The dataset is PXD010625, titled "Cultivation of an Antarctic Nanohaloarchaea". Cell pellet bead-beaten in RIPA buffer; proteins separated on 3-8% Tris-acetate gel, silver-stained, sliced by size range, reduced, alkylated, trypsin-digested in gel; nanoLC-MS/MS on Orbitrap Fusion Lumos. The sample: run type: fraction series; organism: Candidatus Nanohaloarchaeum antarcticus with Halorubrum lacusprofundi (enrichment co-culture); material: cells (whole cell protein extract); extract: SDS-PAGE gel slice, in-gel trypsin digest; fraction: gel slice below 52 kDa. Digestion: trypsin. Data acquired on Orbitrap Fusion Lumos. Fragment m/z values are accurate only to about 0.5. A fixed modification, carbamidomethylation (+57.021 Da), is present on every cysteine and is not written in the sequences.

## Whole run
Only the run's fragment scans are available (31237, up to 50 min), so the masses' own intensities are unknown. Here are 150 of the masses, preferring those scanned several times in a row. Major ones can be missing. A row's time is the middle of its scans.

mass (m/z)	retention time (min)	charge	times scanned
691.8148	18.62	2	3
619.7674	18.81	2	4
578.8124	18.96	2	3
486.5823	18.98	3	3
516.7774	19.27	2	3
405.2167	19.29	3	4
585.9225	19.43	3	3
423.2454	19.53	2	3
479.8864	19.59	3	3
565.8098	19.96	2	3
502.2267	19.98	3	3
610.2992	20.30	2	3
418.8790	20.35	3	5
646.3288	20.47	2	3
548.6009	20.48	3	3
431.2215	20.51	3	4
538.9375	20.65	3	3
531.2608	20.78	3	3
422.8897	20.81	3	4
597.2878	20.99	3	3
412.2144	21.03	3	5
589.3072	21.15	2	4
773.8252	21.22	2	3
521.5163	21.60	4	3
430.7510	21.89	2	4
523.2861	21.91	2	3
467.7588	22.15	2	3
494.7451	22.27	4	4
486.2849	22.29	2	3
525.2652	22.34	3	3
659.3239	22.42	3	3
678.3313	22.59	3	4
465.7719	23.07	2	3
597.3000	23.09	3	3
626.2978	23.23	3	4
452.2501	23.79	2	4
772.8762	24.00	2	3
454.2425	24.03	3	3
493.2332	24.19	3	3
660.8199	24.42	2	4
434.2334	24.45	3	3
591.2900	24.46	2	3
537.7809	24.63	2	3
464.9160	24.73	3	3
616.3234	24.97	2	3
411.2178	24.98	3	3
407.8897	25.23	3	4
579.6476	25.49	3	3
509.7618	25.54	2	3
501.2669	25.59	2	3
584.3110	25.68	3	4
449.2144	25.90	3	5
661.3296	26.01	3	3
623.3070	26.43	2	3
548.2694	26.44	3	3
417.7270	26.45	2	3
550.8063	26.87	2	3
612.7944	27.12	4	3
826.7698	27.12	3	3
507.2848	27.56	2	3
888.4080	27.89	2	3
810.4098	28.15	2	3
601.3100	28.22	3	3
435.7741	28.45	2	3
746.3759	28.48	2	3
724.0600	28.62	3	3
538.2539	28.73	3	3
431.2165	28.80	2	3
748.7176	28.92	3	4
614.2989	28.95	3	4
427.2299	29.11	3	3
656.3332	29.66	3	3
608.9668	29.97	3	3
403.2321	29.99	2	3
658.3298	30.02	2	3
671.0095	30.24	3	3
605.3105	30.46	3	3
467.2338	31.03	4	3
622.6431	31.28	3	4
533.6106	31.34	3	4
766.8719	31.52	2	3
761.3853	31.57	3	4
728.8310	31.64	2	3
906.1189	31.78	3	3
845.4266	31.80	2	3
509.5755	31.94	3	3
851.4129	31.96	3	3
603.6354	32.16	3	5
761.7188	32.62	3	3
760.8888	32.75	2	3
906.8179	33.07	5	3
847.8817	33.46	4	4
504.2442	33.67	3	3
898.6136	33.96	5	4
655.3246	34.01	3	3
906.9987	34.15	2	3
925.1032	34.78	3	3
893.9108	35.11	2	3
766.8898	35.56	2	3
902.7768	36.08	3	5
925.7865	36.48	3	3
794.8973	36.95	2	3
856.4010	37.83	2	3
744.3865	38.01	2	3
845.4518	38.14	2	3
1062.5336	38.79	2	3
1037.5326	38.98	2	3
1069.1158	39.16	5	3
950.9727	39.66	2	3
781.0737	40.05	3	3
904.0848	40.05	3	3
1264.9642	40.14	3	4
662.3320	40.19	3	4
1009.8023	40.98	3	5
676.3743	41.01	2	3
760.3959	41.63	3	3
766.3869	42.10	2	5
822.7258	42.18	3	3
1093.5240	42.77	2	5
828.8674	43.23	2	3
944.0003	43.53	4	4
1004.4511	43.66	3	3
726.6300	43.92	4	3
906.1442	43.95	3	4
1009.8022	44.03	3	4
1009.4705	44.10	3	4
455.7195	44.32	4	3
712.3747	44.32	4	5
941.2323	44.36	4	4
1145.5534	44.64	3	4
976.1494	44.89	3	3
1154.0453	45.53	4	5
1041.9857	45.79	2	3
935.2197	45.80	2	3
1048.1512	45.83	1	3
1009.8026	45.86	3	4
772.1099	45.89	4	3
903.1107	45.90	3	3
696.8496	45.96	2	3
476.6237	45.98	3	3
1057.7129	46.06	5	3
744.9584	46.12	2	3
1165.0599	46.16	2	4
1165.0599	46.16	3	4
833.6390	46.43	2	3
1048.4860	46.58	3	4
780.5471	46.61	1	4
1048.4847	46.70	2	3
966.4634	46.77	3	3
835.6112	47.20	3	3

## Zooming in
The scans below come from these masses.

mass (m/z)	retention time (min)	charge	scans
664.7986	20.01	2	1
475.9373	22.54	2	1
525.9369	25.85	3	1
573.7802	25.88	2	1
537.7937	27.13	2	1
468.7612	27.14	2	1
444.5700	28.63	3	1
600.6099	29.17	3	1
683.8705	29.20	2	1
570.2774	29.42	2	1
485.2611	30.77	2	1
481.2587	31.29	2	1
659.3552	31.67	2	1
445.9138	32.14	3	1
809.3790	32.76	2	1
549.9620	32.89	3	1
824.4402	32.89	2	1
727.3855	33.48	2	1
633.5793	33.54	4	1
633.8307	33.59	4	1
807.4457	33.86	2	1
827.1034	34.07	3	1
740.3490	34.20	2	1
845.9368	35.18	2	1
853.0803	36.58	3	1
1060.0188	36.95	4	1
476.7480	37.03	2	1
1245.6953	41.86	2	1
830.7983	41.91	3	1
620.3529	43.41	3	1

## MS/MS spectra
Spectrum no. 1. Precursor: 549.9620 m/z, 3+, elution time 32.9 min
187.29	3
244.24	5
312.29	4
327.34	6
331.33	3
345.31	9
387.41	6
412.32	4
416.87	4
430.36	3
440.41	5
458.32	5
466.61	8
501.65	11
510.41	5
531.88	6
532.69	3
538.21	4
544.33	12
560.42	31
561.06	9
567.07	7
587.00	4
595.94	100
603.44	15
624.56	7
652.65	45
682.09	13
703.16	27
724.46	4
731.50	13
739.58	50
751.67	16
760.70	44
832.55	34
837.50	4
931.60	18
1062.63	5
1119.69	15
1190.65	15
Best match: GADTIAGMVTKTDVLR, probability 99%
Fragment matches:
- y3, 387.41
- y5, 603.44
- y6, 731.50
- y7, 832.55
- y7 2+, 416.87
- y8, 931.60
- y8 2+, 466.61
- y9, 1062.63
- y9 2+, 531.88
- y10, 1119.69
- y10 2+, 560.42
- y11, 1190.65
- y11 2+, 595.94
- y12 2+, 652.65
- y13 2+, 703.16
- y14 2+, 760.70
- b3, 244.24
- b4, 345.31
- b5, 458.32
- y11-H2O 2+, 587.00
- y14-H2O 2+, 751.67
- b5-H2O, 440.41
- a5, 430.36
- y14-H2O 3+ or y14-NH3 3+, 501.65
- parent-H2O 3+, 544.33

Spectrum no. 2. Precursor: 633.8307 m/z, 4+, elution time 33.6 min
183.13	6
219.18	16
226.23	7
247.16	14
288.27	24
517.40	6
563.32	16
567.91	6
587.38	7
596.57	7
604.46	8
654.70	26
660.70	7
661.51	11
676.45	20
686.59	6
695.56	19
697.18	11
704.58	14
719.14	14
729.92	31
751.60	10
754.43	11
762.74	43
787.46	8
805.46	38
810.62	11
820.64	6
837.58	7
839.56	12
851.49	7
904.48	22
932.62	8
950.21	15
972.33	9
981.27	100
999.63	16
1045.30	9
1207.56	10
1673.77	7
Best match: FVVPKPGEGPSPEAQEKGFFDLR isolated at M+1, probability 99%
Fragment matches:
- y2, 288.27
- y6, 754.43
- y12 2+, 719.14
- y15 2+, 839.56
- y17 2+, 932.62
- y18 2+, 981.27
- y18 3+, 654.70
- y19 2+, 1045.30
- b2, 247.16
- b8-NH3, 837.58
- a2, 219.18
- y13 2+ or y21 3+, 762.74
- y18-H2O 2+ or y18-NH3 2+, 972.33

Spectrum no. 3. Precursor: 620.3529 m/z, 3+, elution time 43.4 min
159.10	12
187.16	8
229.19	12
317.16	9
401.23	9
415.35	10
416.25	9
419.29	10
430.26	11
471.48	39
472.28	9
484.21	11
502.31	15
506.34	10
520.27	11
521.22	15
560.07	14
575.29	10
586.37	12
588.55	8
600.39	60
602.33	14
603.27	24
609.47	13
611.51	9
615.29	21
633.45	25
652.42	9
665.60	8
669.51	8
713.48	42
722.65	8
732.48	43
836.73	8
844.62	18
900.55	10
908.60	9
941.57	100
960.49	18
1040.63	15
Best match: SVPGYTTIVPMIGLIAAR, probability 90%
Fragment matches:
- y3, 317.16
- y4, 430.26
- y6, 600.39
- y7, 713.48
- y8, 844.62
- y9, 941.57
- y9 2+, 471.48
- y10, 1040.63
- y10 2+, 521.22
- b2, 187.16
- y13-H2O 2+, 669.51
- a2 or y3 2+, 159.10

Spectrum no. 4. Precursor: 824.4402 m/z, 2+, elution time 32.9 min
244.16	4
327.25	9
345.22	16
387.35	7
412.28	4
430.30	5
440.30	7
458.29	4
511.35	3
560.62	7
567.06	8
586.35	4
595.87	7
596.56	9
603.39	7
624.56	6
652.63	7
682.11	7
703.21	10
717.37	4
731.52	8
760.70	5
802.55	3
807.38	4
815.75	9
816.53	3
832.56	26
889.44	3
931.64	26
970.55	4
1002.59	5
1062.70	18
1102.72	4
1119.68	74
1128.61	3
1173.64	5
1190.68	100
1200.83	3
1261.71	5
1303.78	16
The same neutral mass as scan 1, at another charge and at about the same time. Shared peaks include scan 1's y9, y10, y10 2+, y11, y11 2+, y12 2+, y13 2+ and y14 2+.
Best match: GADTIAGMVTKTDVLR, probability 99%
Fragment matches:
- y3, 387.35
- y5, 603.39
- y6, 731.52
- y7, 832.56
- y8, 931.64
- y9, 1062.70
- y10, 1119.68
- y10 2+, 560.62
- y11, 1190.68
- y11 2+, 595.87
- y12, 1303.78
- y12 2+, 652.63
- y13 2+, 703.21
- y14 2+, 760.70
- b3, 244.16
- b4, 345.22
- b5, 458.29
- b8, 717.37
- b13, 1261.71
- y10-NH3, 1102.72
- y11-NH3, 1173.64
- b4-H2O, 327.25
- b5-H2O, 440.30
- b6-H2O, 511.35
- b12-H2O, 1128.61
- a5, 430.30
- a10, 889.44
- parent-H2O 2+, 815.75

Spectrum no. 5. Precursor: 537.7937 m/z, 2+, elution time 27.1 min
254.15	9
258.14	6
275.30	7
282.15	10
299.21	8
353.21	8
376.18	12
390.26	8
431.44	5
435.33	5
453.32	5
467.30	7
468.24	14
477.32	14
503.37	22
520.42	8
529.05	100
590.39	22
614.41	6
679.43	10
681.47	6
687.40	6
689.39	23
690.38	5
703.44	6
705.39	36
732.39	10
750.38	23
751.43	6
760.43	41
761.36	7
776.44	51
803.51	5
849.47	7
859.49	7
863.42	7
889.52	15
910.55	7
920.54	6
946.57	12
Best match: QGIADLTTQK, probability 99%
Fragment matches:
- y2, 275.30
- y3, 376.18
- y4, 477.32
- y5, 590.39
- y6, 705.39
- y7, 776.44
- y8, 889.52
- y9, 946.57
- b3, 299.21
- y2-NH3, 258.14
- y6-H2O, 687.40
- b3-NH3, 282.15
- b4-NH3, 353.21
- b5-H2O, 467.30
- b5-NH3, 468.24
- b7-H2O, 681.47
- b9-H2O, 910.55
- parent-H2O 2+, 529.05

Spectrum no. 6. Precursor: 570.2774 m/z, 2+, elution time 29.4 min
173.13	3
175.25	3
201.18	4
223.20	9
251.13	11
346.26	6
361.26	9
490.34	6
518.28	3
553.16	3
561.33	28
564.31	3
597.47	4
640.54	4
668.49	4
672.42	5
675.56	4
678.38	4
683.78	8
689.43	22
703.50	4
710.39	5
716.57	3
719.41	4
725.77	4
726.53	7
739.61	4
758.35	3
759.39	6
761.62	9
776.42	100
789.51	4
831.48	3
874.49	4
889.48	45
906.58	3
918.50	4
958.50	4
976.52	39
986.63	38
Best match: YSISQAEWR, probability 99%
Fragment matches:
- y1, 175.25
- y2, 361.26
- y3, 490.34
- y5, 689.43
- y6, 776.42
- y7, 889.48
- y8, 976.52
- b2, 251.13
- y5-NH3, 672.42
- y6-H2O, 758.35
- y6-NH3, 759.39
- y8-H2O, 958.50
- b3-H2O, 346.26
- a2, 223.20

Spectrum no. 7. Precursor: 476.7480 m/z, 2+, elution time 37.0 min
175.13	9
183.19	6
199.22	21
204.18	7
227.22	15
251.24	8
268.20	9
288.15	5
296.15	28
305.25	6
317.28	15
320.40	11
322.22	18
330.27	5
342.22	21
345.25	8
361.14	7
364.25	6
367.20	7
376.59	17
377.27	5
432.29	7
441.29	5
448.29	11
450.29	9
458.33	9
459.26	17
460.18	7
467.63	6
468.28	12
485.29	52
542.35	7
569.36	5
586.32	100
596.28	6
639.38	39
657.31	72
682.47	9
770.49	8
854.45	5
Best match: [Gln->pyro-Glu]-QALATYFR, probability 99%
Fragment matches:
- y1, 175.13
- y2, 322.22
- y3, 485.29
- y4, 586.32
- y5, 657.31
- y6, 770.49
- b2, 183.19
- b3, 296.15
- b4, 367.20
- y2-NH3, 305.25
- y4-NH3, 569.36
- y5-H2O, 639.38
- y5-H2O 2+, 320.40
- b5-H2O, 450.29
- a3, 268.20

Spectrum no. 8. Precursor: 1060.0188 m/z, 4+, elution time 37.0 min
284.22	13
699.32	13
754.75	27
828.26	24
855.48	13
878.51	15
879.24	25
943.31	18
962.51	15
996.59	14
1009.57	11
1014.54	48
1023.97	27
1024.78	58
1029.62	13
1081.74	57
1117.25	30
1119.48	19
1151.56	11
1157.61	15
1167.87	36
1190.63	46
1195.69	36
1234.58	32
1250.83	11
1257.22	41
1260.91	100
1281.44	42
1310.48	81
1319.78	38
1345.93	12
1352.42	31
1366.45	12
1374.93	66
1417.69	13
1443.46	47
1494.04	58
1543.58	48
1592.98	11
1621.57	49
Best match: LAPDAADNDIGVVTHEVGETADYQTFGSYGSVVIYRPPGR, probability 99%
Fragment matches:
- y14 2+, 754.75
- y15 2+, 828.26
- y16 2+, 878.51
- y18 2+, 1023.97
- y20 2+, 1117.25
- y21 2+, 1167.87
- y23 2+, 1260.91
- y24 2+, 1310.48
- y25 2+, 1374.93
- y26 2+, 1443.46
- y26 3+, 962.51
- y27 2+, 1494.04
- y28 2+, 1543.58
- y29 2+, 1592.98
- y30 2+, 1621.57
- y32 3+, 1157.61
- y33 3+, 1195.69
- y36 3+, 1281.44
- y37 3+, 1319.78
- b10, 996.59
- b13-NH3, 1234.58
- a9, 855.48
- b21-H2O 2+ or y28 3+, 1029.62

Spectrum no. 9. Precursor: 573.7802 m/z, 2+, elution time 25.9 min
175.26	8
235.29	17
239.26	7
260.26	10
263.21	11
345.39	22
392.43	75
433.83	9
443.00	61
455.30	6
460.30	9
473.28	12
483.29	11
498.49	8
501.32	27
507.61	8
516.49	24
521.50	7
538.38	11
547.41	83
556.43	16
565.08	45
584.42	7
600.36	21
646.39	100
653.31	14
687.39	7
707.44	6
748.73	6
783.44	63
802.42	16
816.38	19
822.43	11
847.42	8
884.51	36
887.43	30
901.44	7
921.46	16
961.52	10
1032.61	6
Best match: DFTHVSDVAR, probability 99%
Fragment matches:
- y1, 175.26
- y3, 345.39
- y4, 460.30
- y5, 547.41
- y6, 646.39
- y7, 783.44
- y7 2+, 392.43
- y8, 884.51
- y8 2+, 443.00
- y9 2+, 516.49
- b2, 263.21
- b4, 501.32
- b5, 600.36
- b6, 687.39
- b7, 802.42
- b8, 901.44
- y8-H2O 2+, 433.83
- b4-H2O, 483.29
- a2, 235.29
- a4, 473.28
- parent-H2O 2+, 565.08

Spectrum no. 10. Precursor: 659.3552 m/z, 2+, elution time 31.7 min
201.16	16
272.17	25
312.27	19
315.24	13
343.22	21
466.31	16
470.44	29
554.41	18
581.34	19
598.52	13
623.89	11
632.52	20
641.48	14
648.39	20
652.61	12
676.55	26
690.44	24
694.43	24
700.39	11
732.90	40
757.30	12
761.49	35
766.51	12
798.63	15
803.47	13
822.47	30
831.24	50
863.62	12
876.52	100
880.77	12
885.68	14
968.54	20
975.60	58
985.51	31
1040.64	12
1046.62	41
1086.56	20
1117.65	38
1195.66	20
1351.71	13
Best match: AEAAVDAGYPILK, probability 99%
Fragment matches:
- y4, 470.44
- y6, 690.44
- y7, 761.49
- y8, 876.52
- y9, 975.60
- y10, 1046.62
- y11, 1117.65
- y12 2+, 623.89
- b2, 201.16
- b3, 272.17
- b4, 343.22
- b11-H2O, 1040.64
- a4, 315.24

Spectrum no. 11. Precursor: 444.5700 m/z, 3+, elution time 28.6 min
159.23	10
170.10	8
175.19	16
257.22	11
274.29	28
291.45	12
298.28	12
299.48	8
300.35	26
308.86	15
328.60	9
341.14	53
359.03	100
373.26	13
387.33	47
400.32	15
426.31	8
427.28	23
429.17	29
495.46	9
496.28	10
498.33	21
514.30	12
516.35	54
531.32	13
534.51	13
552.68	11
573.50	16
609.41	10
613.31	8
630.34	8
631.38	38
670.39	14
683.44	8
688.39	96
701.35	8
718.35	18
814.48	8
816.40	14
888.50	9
Best match: WKESIGDEIVR, probability 99%
Fragment matches:
- y1, 175.19
- y2, 274.29
- y3, 387.33
- y4, 516.35
- y5, 631.38
- y6, 688.39
- y8, 888.50
- y10 2+, 573.50
- b4, 531.32
- b6, 701.35
- b7, 816.40
- y2-NH3, 257.22
- y4-H2O, 498.33
- y6-H2O, 670.39
- b3-H2O, 426.31
- b3-NH3, 427.28
- b4-NH3, 514.30
- b6-H2O, 683.44
- imm W, 159.23

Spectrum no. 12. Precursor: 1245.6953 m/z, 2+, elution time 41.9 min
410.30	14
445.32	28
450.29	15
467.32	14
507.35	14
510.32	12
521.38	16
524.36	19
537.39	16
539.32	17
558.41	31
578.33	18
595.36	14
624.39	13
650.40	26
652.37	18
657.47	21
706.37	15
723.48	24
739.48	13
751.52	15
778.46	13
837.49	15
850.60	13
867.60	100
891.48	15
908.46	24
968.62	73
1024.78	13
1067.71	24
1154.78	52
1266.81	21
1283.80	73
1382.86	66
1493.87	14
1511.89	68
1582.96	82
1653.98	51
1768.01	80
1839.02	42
Best match: ALEAGPLANAAEVESVTPLVINIAK, probability 99%
Fragment matches:
- y4, 445.32
- y5, 558.41
- y6, 657.47
- y8, 867.60
- y9, 968.62
- y10, 1067.71
- y11, 1154.78
- y12, 1283.80
- y13, 1382.86
- y14, 1511.89
- y15, 1582.96
- y16, 1653.98
- y17, 1768.01
- y18, 1839.02
- b6, 539.32
- b7, 652.37
- b8, 723.48
- b9, 837.49
- b10, 908.46
- y8-NH3, 850.60
- y12-NH3, 1266.81
- y14-H2O, 1493.87
- b6-H2O, 521.38
- b8-NH3, 706.37
- b10-NH3, 891.48
- a7, 624.39

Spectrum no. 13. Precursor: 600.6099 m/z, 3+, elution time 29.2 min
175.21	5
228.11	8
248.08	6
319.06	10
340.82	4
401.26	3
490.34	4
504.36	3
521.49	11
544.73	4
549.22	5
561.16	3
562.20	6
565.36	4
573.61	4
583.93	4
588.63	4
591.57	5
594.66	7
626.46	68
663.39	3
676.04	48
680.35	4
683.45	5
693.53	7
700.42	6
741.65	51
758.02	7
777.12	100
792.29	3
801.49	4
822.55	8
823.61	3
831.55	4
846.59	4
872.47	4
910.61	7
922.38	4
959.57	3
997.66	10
Best match: SCAMVGAALSGDYDRAR, probability 90%
Fragment matches:
- y1, 175.21
- y5, 680.35
- y5 2+, 340.82
- y10 2+, 562.20
- y12 2+, 626.46
- y13 2+, 676.04
- y14 2+, 741.65
- y15 2+, 777.12
- b2, 248.08
- b3, 319.06
- b5, 549.22
- y2-H2O, 228.11
- y5-NH3, 663.39
- y8-NH3, 922.38

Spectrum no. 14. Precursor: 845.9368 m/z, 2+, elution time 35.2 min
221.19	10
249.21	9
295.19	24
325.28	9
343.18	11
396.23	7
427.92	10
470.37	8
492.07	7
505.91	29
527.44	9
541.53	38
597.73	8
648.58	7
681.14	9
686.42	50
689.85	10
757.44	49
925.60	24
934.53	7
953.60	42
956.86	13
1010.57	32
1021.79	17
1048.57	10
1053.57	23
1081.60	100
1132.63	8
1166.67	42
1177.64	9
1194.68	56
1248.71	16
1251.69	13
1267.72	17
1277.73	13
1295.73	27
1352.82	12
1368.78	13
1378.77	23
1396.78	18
Best match: AREITDAPVGALTTFE, probability 99%
Fragment matches:
- y2, 295.19
- y3, 396.23
- y9, 934.53
- b4, 470.37
- b6, 686.42
- b7, 757.44
- b8 2+, 427.92
- b9, 953.60
- b10, 1010.57
- b10 2+, 505.91
- b11, 1081.60
- b11 2+, 541.53
- b12, 1194.68
- b13, 1295.73
- b13 2+, 648.58
- b14, 1396.78
- b12-NH3, 1177.64
- b13-H2O, 1277.73
- b14-H2O, 1378.77
- a9, 925.60
- a11, 1053.57
- a12, 1166.67
- a13, 1267.72
- a14, 1368.78

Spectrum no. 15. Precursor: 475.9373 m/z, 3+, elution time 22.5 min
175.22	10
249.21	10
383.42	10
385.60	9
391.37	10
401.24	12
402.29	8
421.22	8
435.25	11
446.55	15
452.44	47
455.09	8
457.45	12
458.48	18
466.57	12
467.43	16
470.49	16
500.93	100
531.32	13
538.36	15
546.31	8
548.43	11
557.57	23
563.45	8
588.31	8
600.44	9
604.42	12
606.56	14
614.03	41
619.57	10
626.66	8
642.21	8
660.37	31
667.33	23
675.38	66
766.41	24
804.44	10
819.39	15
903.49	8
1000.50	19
Best match: AKLLPHVEHPER, probability 99%
Fragment matches:
- y1, 175.22
- y3, 401.24
- y4, 538.36
- y5, 667.33
- y6, 766.41
- y7, 903.49
- y7 2+, 452.44
- y8, 1000.50
- y8 2+, 500.93
- y9 2+, 557.57
- y10 2+, 614.03
- b6, 660.37
- b11 2+, 626.66
- y9-H2O 2+, 548.43

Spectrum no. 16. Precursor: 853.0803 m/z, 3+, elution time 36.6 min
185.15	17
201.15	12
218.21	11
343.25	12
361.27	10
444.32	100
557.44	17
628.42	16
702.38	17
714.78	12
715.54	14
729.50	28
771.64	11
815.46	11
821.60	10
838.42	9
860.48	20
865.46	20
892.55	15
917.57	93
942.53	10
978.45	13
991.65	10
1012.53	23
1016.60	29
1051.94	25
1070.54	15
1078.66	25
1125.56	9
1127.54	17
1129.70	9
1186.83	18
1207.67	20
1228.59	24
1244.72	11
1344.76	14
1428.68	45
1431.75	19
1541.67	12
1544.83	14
Best match: AESEFYKSQGWDLVGMTAIPEAK, probability 99%
Fragment matches:
- y2, 218.21
- y4, 444.32
- y5, 557.44
- y6, 628.42
- y7, 729.50
- y8, 860.48
- y9, 917.57
- y10, 1016.60
- y11, 1129.70
- y12, 1244.72
- b2, 201.15
- b8, 942.53
- b9, 1070.54
- b10, 1127.54
- b12, 1428.68
- b13, 1541.67
- b13 2+, 771.64
- b7-NH3, 838.42
- b12 2+ or y19 3+, 714.78

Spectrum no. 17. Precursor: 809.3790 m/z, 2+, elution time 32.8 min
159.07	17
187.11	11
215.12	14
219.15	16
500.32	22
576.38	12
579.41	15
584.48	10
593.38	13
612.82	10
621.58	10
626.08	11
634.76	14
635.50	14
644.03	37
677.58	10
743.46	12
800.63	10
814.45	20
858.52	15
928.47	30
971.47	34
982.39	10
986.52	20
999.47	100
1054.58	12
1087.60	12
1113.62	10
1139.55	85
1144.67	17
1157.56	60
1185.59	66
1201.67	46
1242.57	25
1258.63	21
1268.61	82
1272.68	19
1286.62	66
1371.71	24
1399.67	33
Best match: DVADRAGENAWTLAE, probability 99%
Fragment matches:
- y2, 219.15
- b2, 215.12
- b8, 814.45
- b9, 928.47
- b10, 999.47
- b10 2+, 500.32
- b11, 1185.59
- b11 2+, 593.38
- b12, 1286.62
- b12 2+, 644.03
- b13, 1399.67
- b10-NH3, 982.39
- b12-H2O, 1268.61
- a2, 187.11
- a12, 1258.63
- a13, 1371.71
- parent-H2O 2+, 800.63
- imm W, 159.07

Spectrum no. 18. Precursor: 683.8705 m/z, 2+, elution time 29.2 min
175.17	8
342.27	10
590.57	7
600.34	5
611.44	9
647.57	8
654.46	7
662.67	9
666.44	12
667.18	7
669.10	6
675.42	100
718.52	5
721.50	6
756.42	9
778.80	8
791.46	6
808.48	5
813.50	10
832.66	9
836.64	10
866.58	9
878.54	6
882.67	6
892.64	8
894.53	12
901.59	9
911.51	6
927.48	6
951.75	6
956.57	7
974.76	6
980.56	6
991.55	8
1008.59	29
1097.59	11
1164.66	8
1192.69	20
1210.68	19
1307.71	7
Best match: RIGNLGPWNPSR, probability 99%
Fragment matches:
- y1, 175.17
- y6, 756.42
- y7, 813.50
- y10, 1097.59
- y11, 1210.68
- b6, 611.44
- b8, 894.53
- b9, 1008.59
- b11, 1192.69
- y3-NH3, 342.27
- b9-NH3, 991.55
- a8, 866.58
- a9, 980.56
- a11, 1164.66

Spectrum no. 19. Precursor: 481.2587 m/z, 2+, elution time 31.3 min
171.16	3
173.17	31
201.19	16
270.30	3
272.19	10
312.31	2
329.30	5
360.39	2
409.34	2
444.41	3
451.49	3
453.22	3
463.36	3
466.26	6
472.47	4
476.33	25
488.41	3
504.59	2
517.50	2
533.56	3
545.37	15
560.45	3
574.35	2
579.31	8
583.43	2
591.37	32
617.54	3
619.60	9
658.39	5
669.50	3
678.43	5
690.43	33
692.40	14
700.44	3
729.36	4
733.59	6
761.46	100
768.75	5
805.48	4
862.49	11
Best match: SLAVDFGPR, probability 99%
Fragment matches:
- y3, 329.30
- y4, 476.33
- y5, 591.37
- y6, 690.43
- y7, 761.46
- b2, 201.19
- y3-NH3, 312.31
- y5-NH3, 574.35
- a2, 173.17
- y2 or b3, 272.19
- parent-H2O 2+, 472.47

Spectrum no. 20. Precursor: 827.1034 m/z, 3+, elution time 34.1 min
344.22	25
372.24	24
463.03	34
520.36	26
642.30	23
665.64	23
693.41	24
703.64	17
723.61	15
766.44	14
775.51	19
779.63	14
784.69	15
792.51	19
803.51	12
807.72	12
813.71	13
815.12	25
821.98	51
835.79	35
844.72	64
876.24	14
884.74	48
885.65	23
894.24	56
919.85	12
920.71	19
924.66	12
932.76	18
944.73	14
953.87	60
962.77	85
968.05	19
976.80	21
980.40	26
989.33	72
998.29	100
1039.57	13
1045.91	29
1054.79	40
Best match: VGGWVGHVLEQYDDNRLIRPR, probability 90%
Fragment matches:
- y7, 924.66
- y7 2+, 463.03
- y8, 1039.57
- y11 2+, 723.61
- y13 2+, 844.72
- y14 2+, 894.24
- y15 2+, 962.77
- y15 3+, 642.30
- b7, 693.41
- b15 2+, 835.79
- a4, 372.24
- b8 or y6-H2O, 792.51

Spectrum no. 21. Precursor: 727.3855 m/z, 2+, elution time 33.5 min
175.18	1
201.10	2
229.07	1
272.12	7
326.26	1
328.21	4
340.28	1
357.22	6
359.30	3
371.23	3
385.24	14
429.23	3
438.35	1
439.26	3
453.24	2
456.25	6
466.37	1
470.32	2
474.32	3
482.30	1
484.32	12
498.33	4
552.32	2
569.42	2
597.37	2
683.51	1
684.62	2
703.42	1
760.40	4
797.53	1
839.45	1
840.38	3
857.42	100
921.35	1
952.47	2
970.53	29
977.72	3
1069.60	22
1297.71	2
Best match: GVDIVIPGNDDAIR, probability 99%
Fragment matches:
- y1, 175.18
- y3, 359.30
- y4, 474.32
- y6, 703.42
- y7, 760.40
- y8, 857.42
- y8 2+, 429.23
- y9, 970.53
- y10, 1069.60
- b3, 272.12
- b4, 385.24
- b5, 484.32
- b6, 597.37
- y8-H2O, 839.45
- y8-NH3, 840.38
- y9-H2O, 952.47
- a4, 357.22
- a6, 569.42

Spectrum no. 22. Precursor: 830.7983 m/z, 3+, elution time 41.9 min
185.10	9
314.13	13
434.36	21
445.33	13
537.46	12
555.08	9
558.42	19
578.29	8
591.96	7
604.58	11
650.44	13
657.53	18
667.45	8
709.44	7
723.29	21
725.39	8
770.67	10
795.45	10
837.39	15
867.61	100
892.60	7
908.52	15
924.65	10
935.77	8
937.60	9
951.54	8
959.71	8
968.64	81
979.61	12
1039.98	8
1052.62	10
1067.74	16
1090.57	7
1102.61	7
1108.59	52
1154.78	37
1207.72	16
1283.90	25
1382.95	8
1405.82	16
The same neutral mass as scan 12, at another charge and at about the same time. The peaks in common include scan 12's y5, y6, y8, y9, y10, y11, y12 and y13.
Best match: ALEAGPLANAAEVESVTPLVINIAK, probability 99%
Fragment matches:
- y4, 445.33
- y5, 558.42
- y6, 657.53
- y7, 770.67
- y8, 867.61
- y8 2+, 434.36
- y9, 968.64
- y10, 1067.74
- y11, 1154.78
- y12, 1283.90
- y13, 1382.95
- b2, 185.10
- b3, 314.13
- b9, 837.39
- b10, 908.52
- b11, 979.61
- b12, 1108.59
- b12 2+, 555.08
- b13, 1207.72
- b13 2+, 604.58
- b12-H2O, 1090.57
- b15-H2O, 1405.82
- a11 or y9-NH3, 951.54

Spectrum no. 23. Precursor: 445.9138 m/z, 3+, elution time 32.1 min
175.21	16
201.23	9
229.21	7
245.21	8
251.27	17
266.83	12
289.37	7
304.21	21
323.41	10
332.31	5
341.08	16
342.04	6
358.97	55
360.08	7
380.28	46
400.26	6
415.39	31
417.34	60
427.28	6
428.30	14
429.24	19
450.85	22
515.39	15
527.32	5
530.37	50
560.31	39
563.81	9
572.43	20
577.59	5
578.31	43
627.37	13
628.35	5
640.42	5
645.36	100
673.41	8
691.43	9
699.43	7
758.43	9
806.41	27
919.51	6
Best match: LHEPTIDLLER, probability 99%
Fragment matches:
- y1, 175.21
- y2, 304.21
- y3, 417.34
- y4, 530.37
- y5, 645.36
- y5 2+, 323.41
- y6, 758.43
- b2, 251.27
- b3, 380.28
- b5, 578.31
- b6, 691.43
- b7, 806.41
- b8, 919.51
- y3-NH3, 400.26
- y5-H2O, 627.37
- b5-H2O, 560.31
- b6-H2O, 673.41
- b10-H2O 2+, 572.43

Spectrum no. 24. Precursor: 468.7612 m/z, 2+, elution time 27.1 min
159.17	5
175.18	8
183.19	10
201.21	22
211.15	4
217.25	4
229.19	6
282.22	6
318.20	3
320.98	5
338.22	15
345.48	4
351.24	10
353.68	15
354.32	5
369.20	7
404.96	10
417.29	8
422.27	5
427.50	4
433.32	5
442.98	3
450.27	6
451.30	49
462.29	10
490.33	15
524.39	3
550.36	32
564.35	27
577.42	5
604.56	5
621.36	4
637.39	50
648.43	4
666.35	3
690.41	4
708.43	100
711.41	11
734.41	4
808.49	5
Best match: EVASVIYR, probability 98%
Fragment matches:
- y1, 175.18
- y2, 338.22
- y3, 451.30
- y4, 550.36
- y5, 637.39
- y6, 708.43
- b2, 229.19
- y3-H2O, 433.32
- y6-H2O, 690.41
- b2-H2O, 211.15
- b3-H2O, 282.22
- b4-H2O, 369.20
- a2, 201.21
- a7, 734.41

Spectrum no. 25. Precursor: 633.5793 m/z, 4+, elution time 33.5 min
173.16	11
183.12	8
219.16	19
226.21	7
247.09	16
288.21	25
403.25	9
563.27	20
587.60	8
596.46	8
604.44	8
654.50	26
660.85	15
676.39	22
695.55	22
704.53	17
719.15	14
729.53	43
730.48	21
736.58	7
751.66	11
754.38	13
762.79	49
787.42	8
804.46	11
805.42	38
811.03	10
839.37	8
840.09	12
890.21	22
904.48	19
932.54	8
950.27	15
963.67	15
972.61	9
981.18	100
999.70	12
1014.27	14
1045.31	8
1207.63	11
Best match: FVVPKPGEGPSPEAQEKGFFDLR, probability 99%
Fragment matches:
- y2, 288.21
- y3, 403.25
- y6, 754.38
- y12 2+, 719.15
- y14 2+, 811.03
- y15 2+, 839.37
- y17 2+, 932.54
- y18 2+, 981.18
- y18 3+, 654.50
- y19 2+, 1045.31
- y20 3+, 729.53
- b2, 247.09
- y6-H2O, 736.58
- a2, 219.16
- y13 2+ or y21 3+, 762.79

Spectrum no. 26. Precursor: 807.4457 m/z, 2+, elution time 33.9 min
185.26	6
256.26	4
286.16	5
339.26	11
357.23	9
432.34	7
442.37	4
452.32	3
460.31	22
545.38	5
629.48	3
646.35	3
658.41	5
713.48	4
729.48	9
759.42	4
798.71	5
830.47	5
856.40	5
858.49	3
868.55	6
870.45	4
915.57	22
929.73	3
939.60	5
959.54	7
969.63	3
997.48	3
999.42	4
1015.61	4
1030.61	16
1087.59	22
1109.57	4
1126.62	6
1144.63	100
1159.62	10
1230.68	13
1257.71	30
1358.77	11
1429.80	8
Best match: IAATIGGDGEALIGTVR, probability 99%
Fragment matches:
- y4, 432.34
- y5, 545.38
- y6, 658.41
- y7, 729.48
- y8, 858.49
- y9, 915.57
- y10, 1030.61
- y11, 1087.59
- y12, 1144.63
- y13, 1257.71
- y13 2+, 629.48
- y14, 1358.77
- y15, 1429.80
- b2, 185.26
- b4, 357.23
- y12-H2O, 1126.62
- b4-H2O, 339.26
- b5-H2O, 452.32
- a5, 442.37
- parent-H2O 2+, 798.71

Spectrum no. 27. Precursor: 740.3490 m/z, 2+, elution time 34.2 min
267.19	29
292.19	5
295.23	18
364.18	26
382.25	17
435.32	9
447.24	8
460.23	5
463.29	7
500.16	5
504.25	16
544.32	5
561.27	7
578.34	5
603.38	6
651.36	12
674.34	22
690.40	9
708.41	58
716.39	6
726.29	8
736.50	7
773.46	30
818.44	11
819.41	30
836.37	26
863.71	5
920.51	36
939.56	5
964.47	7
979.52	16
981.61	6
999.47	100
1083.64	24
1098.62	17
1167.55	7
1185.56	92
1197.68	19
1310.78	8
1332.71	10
Best match: FFSVYQGFGGNEK, probability 99%
Fragment matches:
- y4, 447.24
- y5, 504.25
- y6, 651.36
- y7, 708.41
- y8, 836.37
- y9, 999.47
- y9 2+, 500.16
- y10, 1098.62
- y11, 1185.56
- y12, 1332.71
- b2, 295.23
- b3, 382.25
- y7-H2O, 690.40
- y8-H2O, 818.44
- y8-NH3, 819.41
- y9-H2O, 981.61
- y11-H2O, 1167.55
- b3-H2O, 364.18
- b4-H2O, 463.29
- a2, 267.19

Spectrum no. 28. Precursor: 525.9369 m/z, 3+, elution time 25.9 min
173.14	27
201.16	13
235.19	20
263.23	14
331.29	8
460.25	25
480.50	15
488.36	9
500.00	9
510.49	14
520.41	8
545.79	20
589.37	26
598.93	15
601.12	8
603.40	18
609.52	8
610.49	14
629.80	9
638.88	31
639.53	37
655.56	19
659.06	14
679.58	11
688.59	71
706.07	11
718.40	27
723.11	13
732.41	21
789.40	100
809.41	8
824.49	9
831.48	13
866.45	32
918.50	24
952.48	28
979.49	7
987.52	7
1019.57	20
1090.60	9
Best match: SIVGEATSVEDGKQR, probability 99%
Fragment matches:
- y4, 488.36
- y5, 603.40
- y6, 732.41
- y7, 831.48
- y8, 918.50
- y9, 1019.57
- y9 2+, 510.49
- y10, 1090.60
- y10 2+, 545.79
- y11 2+, 610.49
- y12 2+, 638.88
- y13 2+, 688.59
- b2, 201.16
- y12-H2O 2+, 629.80
- y13-H2O 2+, 679.58
- a2, 173.14

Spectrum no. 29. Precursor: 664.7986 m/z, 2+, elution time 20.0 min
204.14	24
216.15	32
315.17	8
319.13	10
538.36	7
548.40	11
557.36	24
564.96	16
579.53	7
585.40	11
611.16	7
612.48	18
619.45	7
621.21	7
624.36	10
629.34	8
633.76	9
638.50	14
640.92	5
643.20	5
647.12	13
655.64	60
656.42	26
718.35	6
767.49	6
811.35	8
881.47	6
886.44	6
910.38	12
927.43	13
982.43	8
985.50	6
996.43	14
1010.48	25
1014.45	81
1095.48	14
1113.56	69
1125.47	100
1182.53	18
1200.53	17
Best match: SQVSCRYEDGK, probability 99%
Fragment matches:
- y2, 204.14
- y3, 319.13
- y5, 611.16
- y6, 767.49
- y7, 927.43
- y8, 1014.45
- y9, 1113.56
- y9 2+, 557.36
- y10 2+, 621.21
- b2, 216.15
- b3, 315.17
- b6, 718.35
- b7, 881.47
- b8, 1010.48
- b9, 1125.47
- b10, 1182.53
- y7-NH3, 910.38
- y8-H2O, 996.43
- y9-H2O, 1095.48
- y9-H2O 2+, 548.40
- y10-H2O 2+, 612.48
- a8, 982.43
- parent-H2O 2+, 655.64

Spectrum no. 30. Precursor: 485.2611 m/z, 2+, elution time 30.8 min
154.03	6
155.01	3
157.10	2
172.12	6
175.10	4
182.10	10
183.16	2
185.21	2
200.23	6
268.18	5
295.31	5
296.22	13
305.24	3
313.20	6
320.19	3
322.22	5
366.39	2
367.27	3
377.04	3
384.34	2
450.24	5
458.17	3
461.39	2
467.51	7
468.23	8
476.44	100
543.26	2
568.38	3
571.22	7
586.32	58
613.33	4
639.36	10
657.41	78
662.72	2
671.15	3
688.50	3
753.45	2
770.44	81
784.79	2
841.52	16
Relative to scan 7, this peptide measures about 17.03 Da heavier. Shared peaks include that scan's y1, y2, y4, y5 and y6. Moved by the same mass: scan 7's b2 to 200.23, b3 to 313.20, b4 to 384.34.
Best match: QALATYFR, probability 99%
Fragment matches:
- y1, 175.10
- y2, 322.22
- y4, 586.32
- y5, 657.41
- y6, 770.44
- y7, 841.52
- b2, 200.23
- b3, 313.20
- b4, 384.34
- y1-H2O, 157.10
- y2-NH3, 305.24
- y4-H2O, 568.38
- y5-H2O, 639.36
- y6-NH3, 753.45
- b2-H2O, 182.10
- b3-H2O, 295.31
- b3-NH3, 296.22
- b4-H2O, 366.39
- b4-NH3, 367.27
- a2, 172.12
- parent-H2O 2+, 476.44

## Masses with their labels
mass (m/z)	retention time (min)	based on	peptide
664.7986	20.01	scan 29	SQVSCRYEDGK
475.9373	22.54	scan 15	AKLLPHVEHPER
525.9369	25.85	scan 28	SIVGEATSVEDGKQR
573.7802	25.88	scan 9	DFTHVSDVAR
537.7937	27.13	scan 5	QGIADLTTQK
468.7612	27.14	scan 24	EVASVIYR
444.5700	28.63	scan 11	WKESIGDEIVR
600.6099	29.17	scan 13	SCAMVGAALSGDYDRAR
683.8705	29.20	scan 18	RIGNLGPWNPSR
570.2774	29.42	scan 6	YSISQAEWR
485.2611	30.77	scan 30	QALATYFR
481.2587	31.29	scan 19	SLAVDFGPR
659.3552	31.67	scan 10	AEAAVDAGYPILK
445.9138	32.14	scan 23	LHEPTIDLLER
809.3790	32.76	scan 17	DVADRAGENAWTLAE
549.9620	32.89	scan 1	GADTIAGMVTKTDVLR
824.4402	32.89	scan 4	GADTIAGMVTKTDVLR
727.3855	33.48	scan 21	GVDIVIPGNDDAIR
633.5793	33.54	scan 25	FVVPKPGEGPSPEAQEKGFFDLR
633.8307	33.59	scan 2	FVVPKPGEGPSPEAQEKGFFDLR isolated at M+1
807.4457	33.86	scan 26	IAATIGGDGEALIGTVR
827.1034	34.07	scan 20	VGGWVGHVLEQYDDNRLIRPR
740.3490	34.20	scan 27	FFSVYQGFGGNEK
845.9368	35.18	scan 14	AREITDAPVGALTTFE
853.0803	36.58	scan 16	AESEFYKSQGWDLVGMTAIPEAK
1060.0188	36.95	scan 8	LAPDAADNDIGVVTHEVGETADYQTFGSYGSVVIYRPPGR
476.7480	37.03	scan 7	[Gln->pyro-Glu]-QALATYFR
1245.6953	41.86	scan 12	ALEAGPLANAAEVESVTPLVINIAK
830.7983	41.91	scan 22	ALEAGPLANAAEVESVTPLVINIAK
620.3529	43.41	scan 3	SVPGYTTIVPMIGLIAAR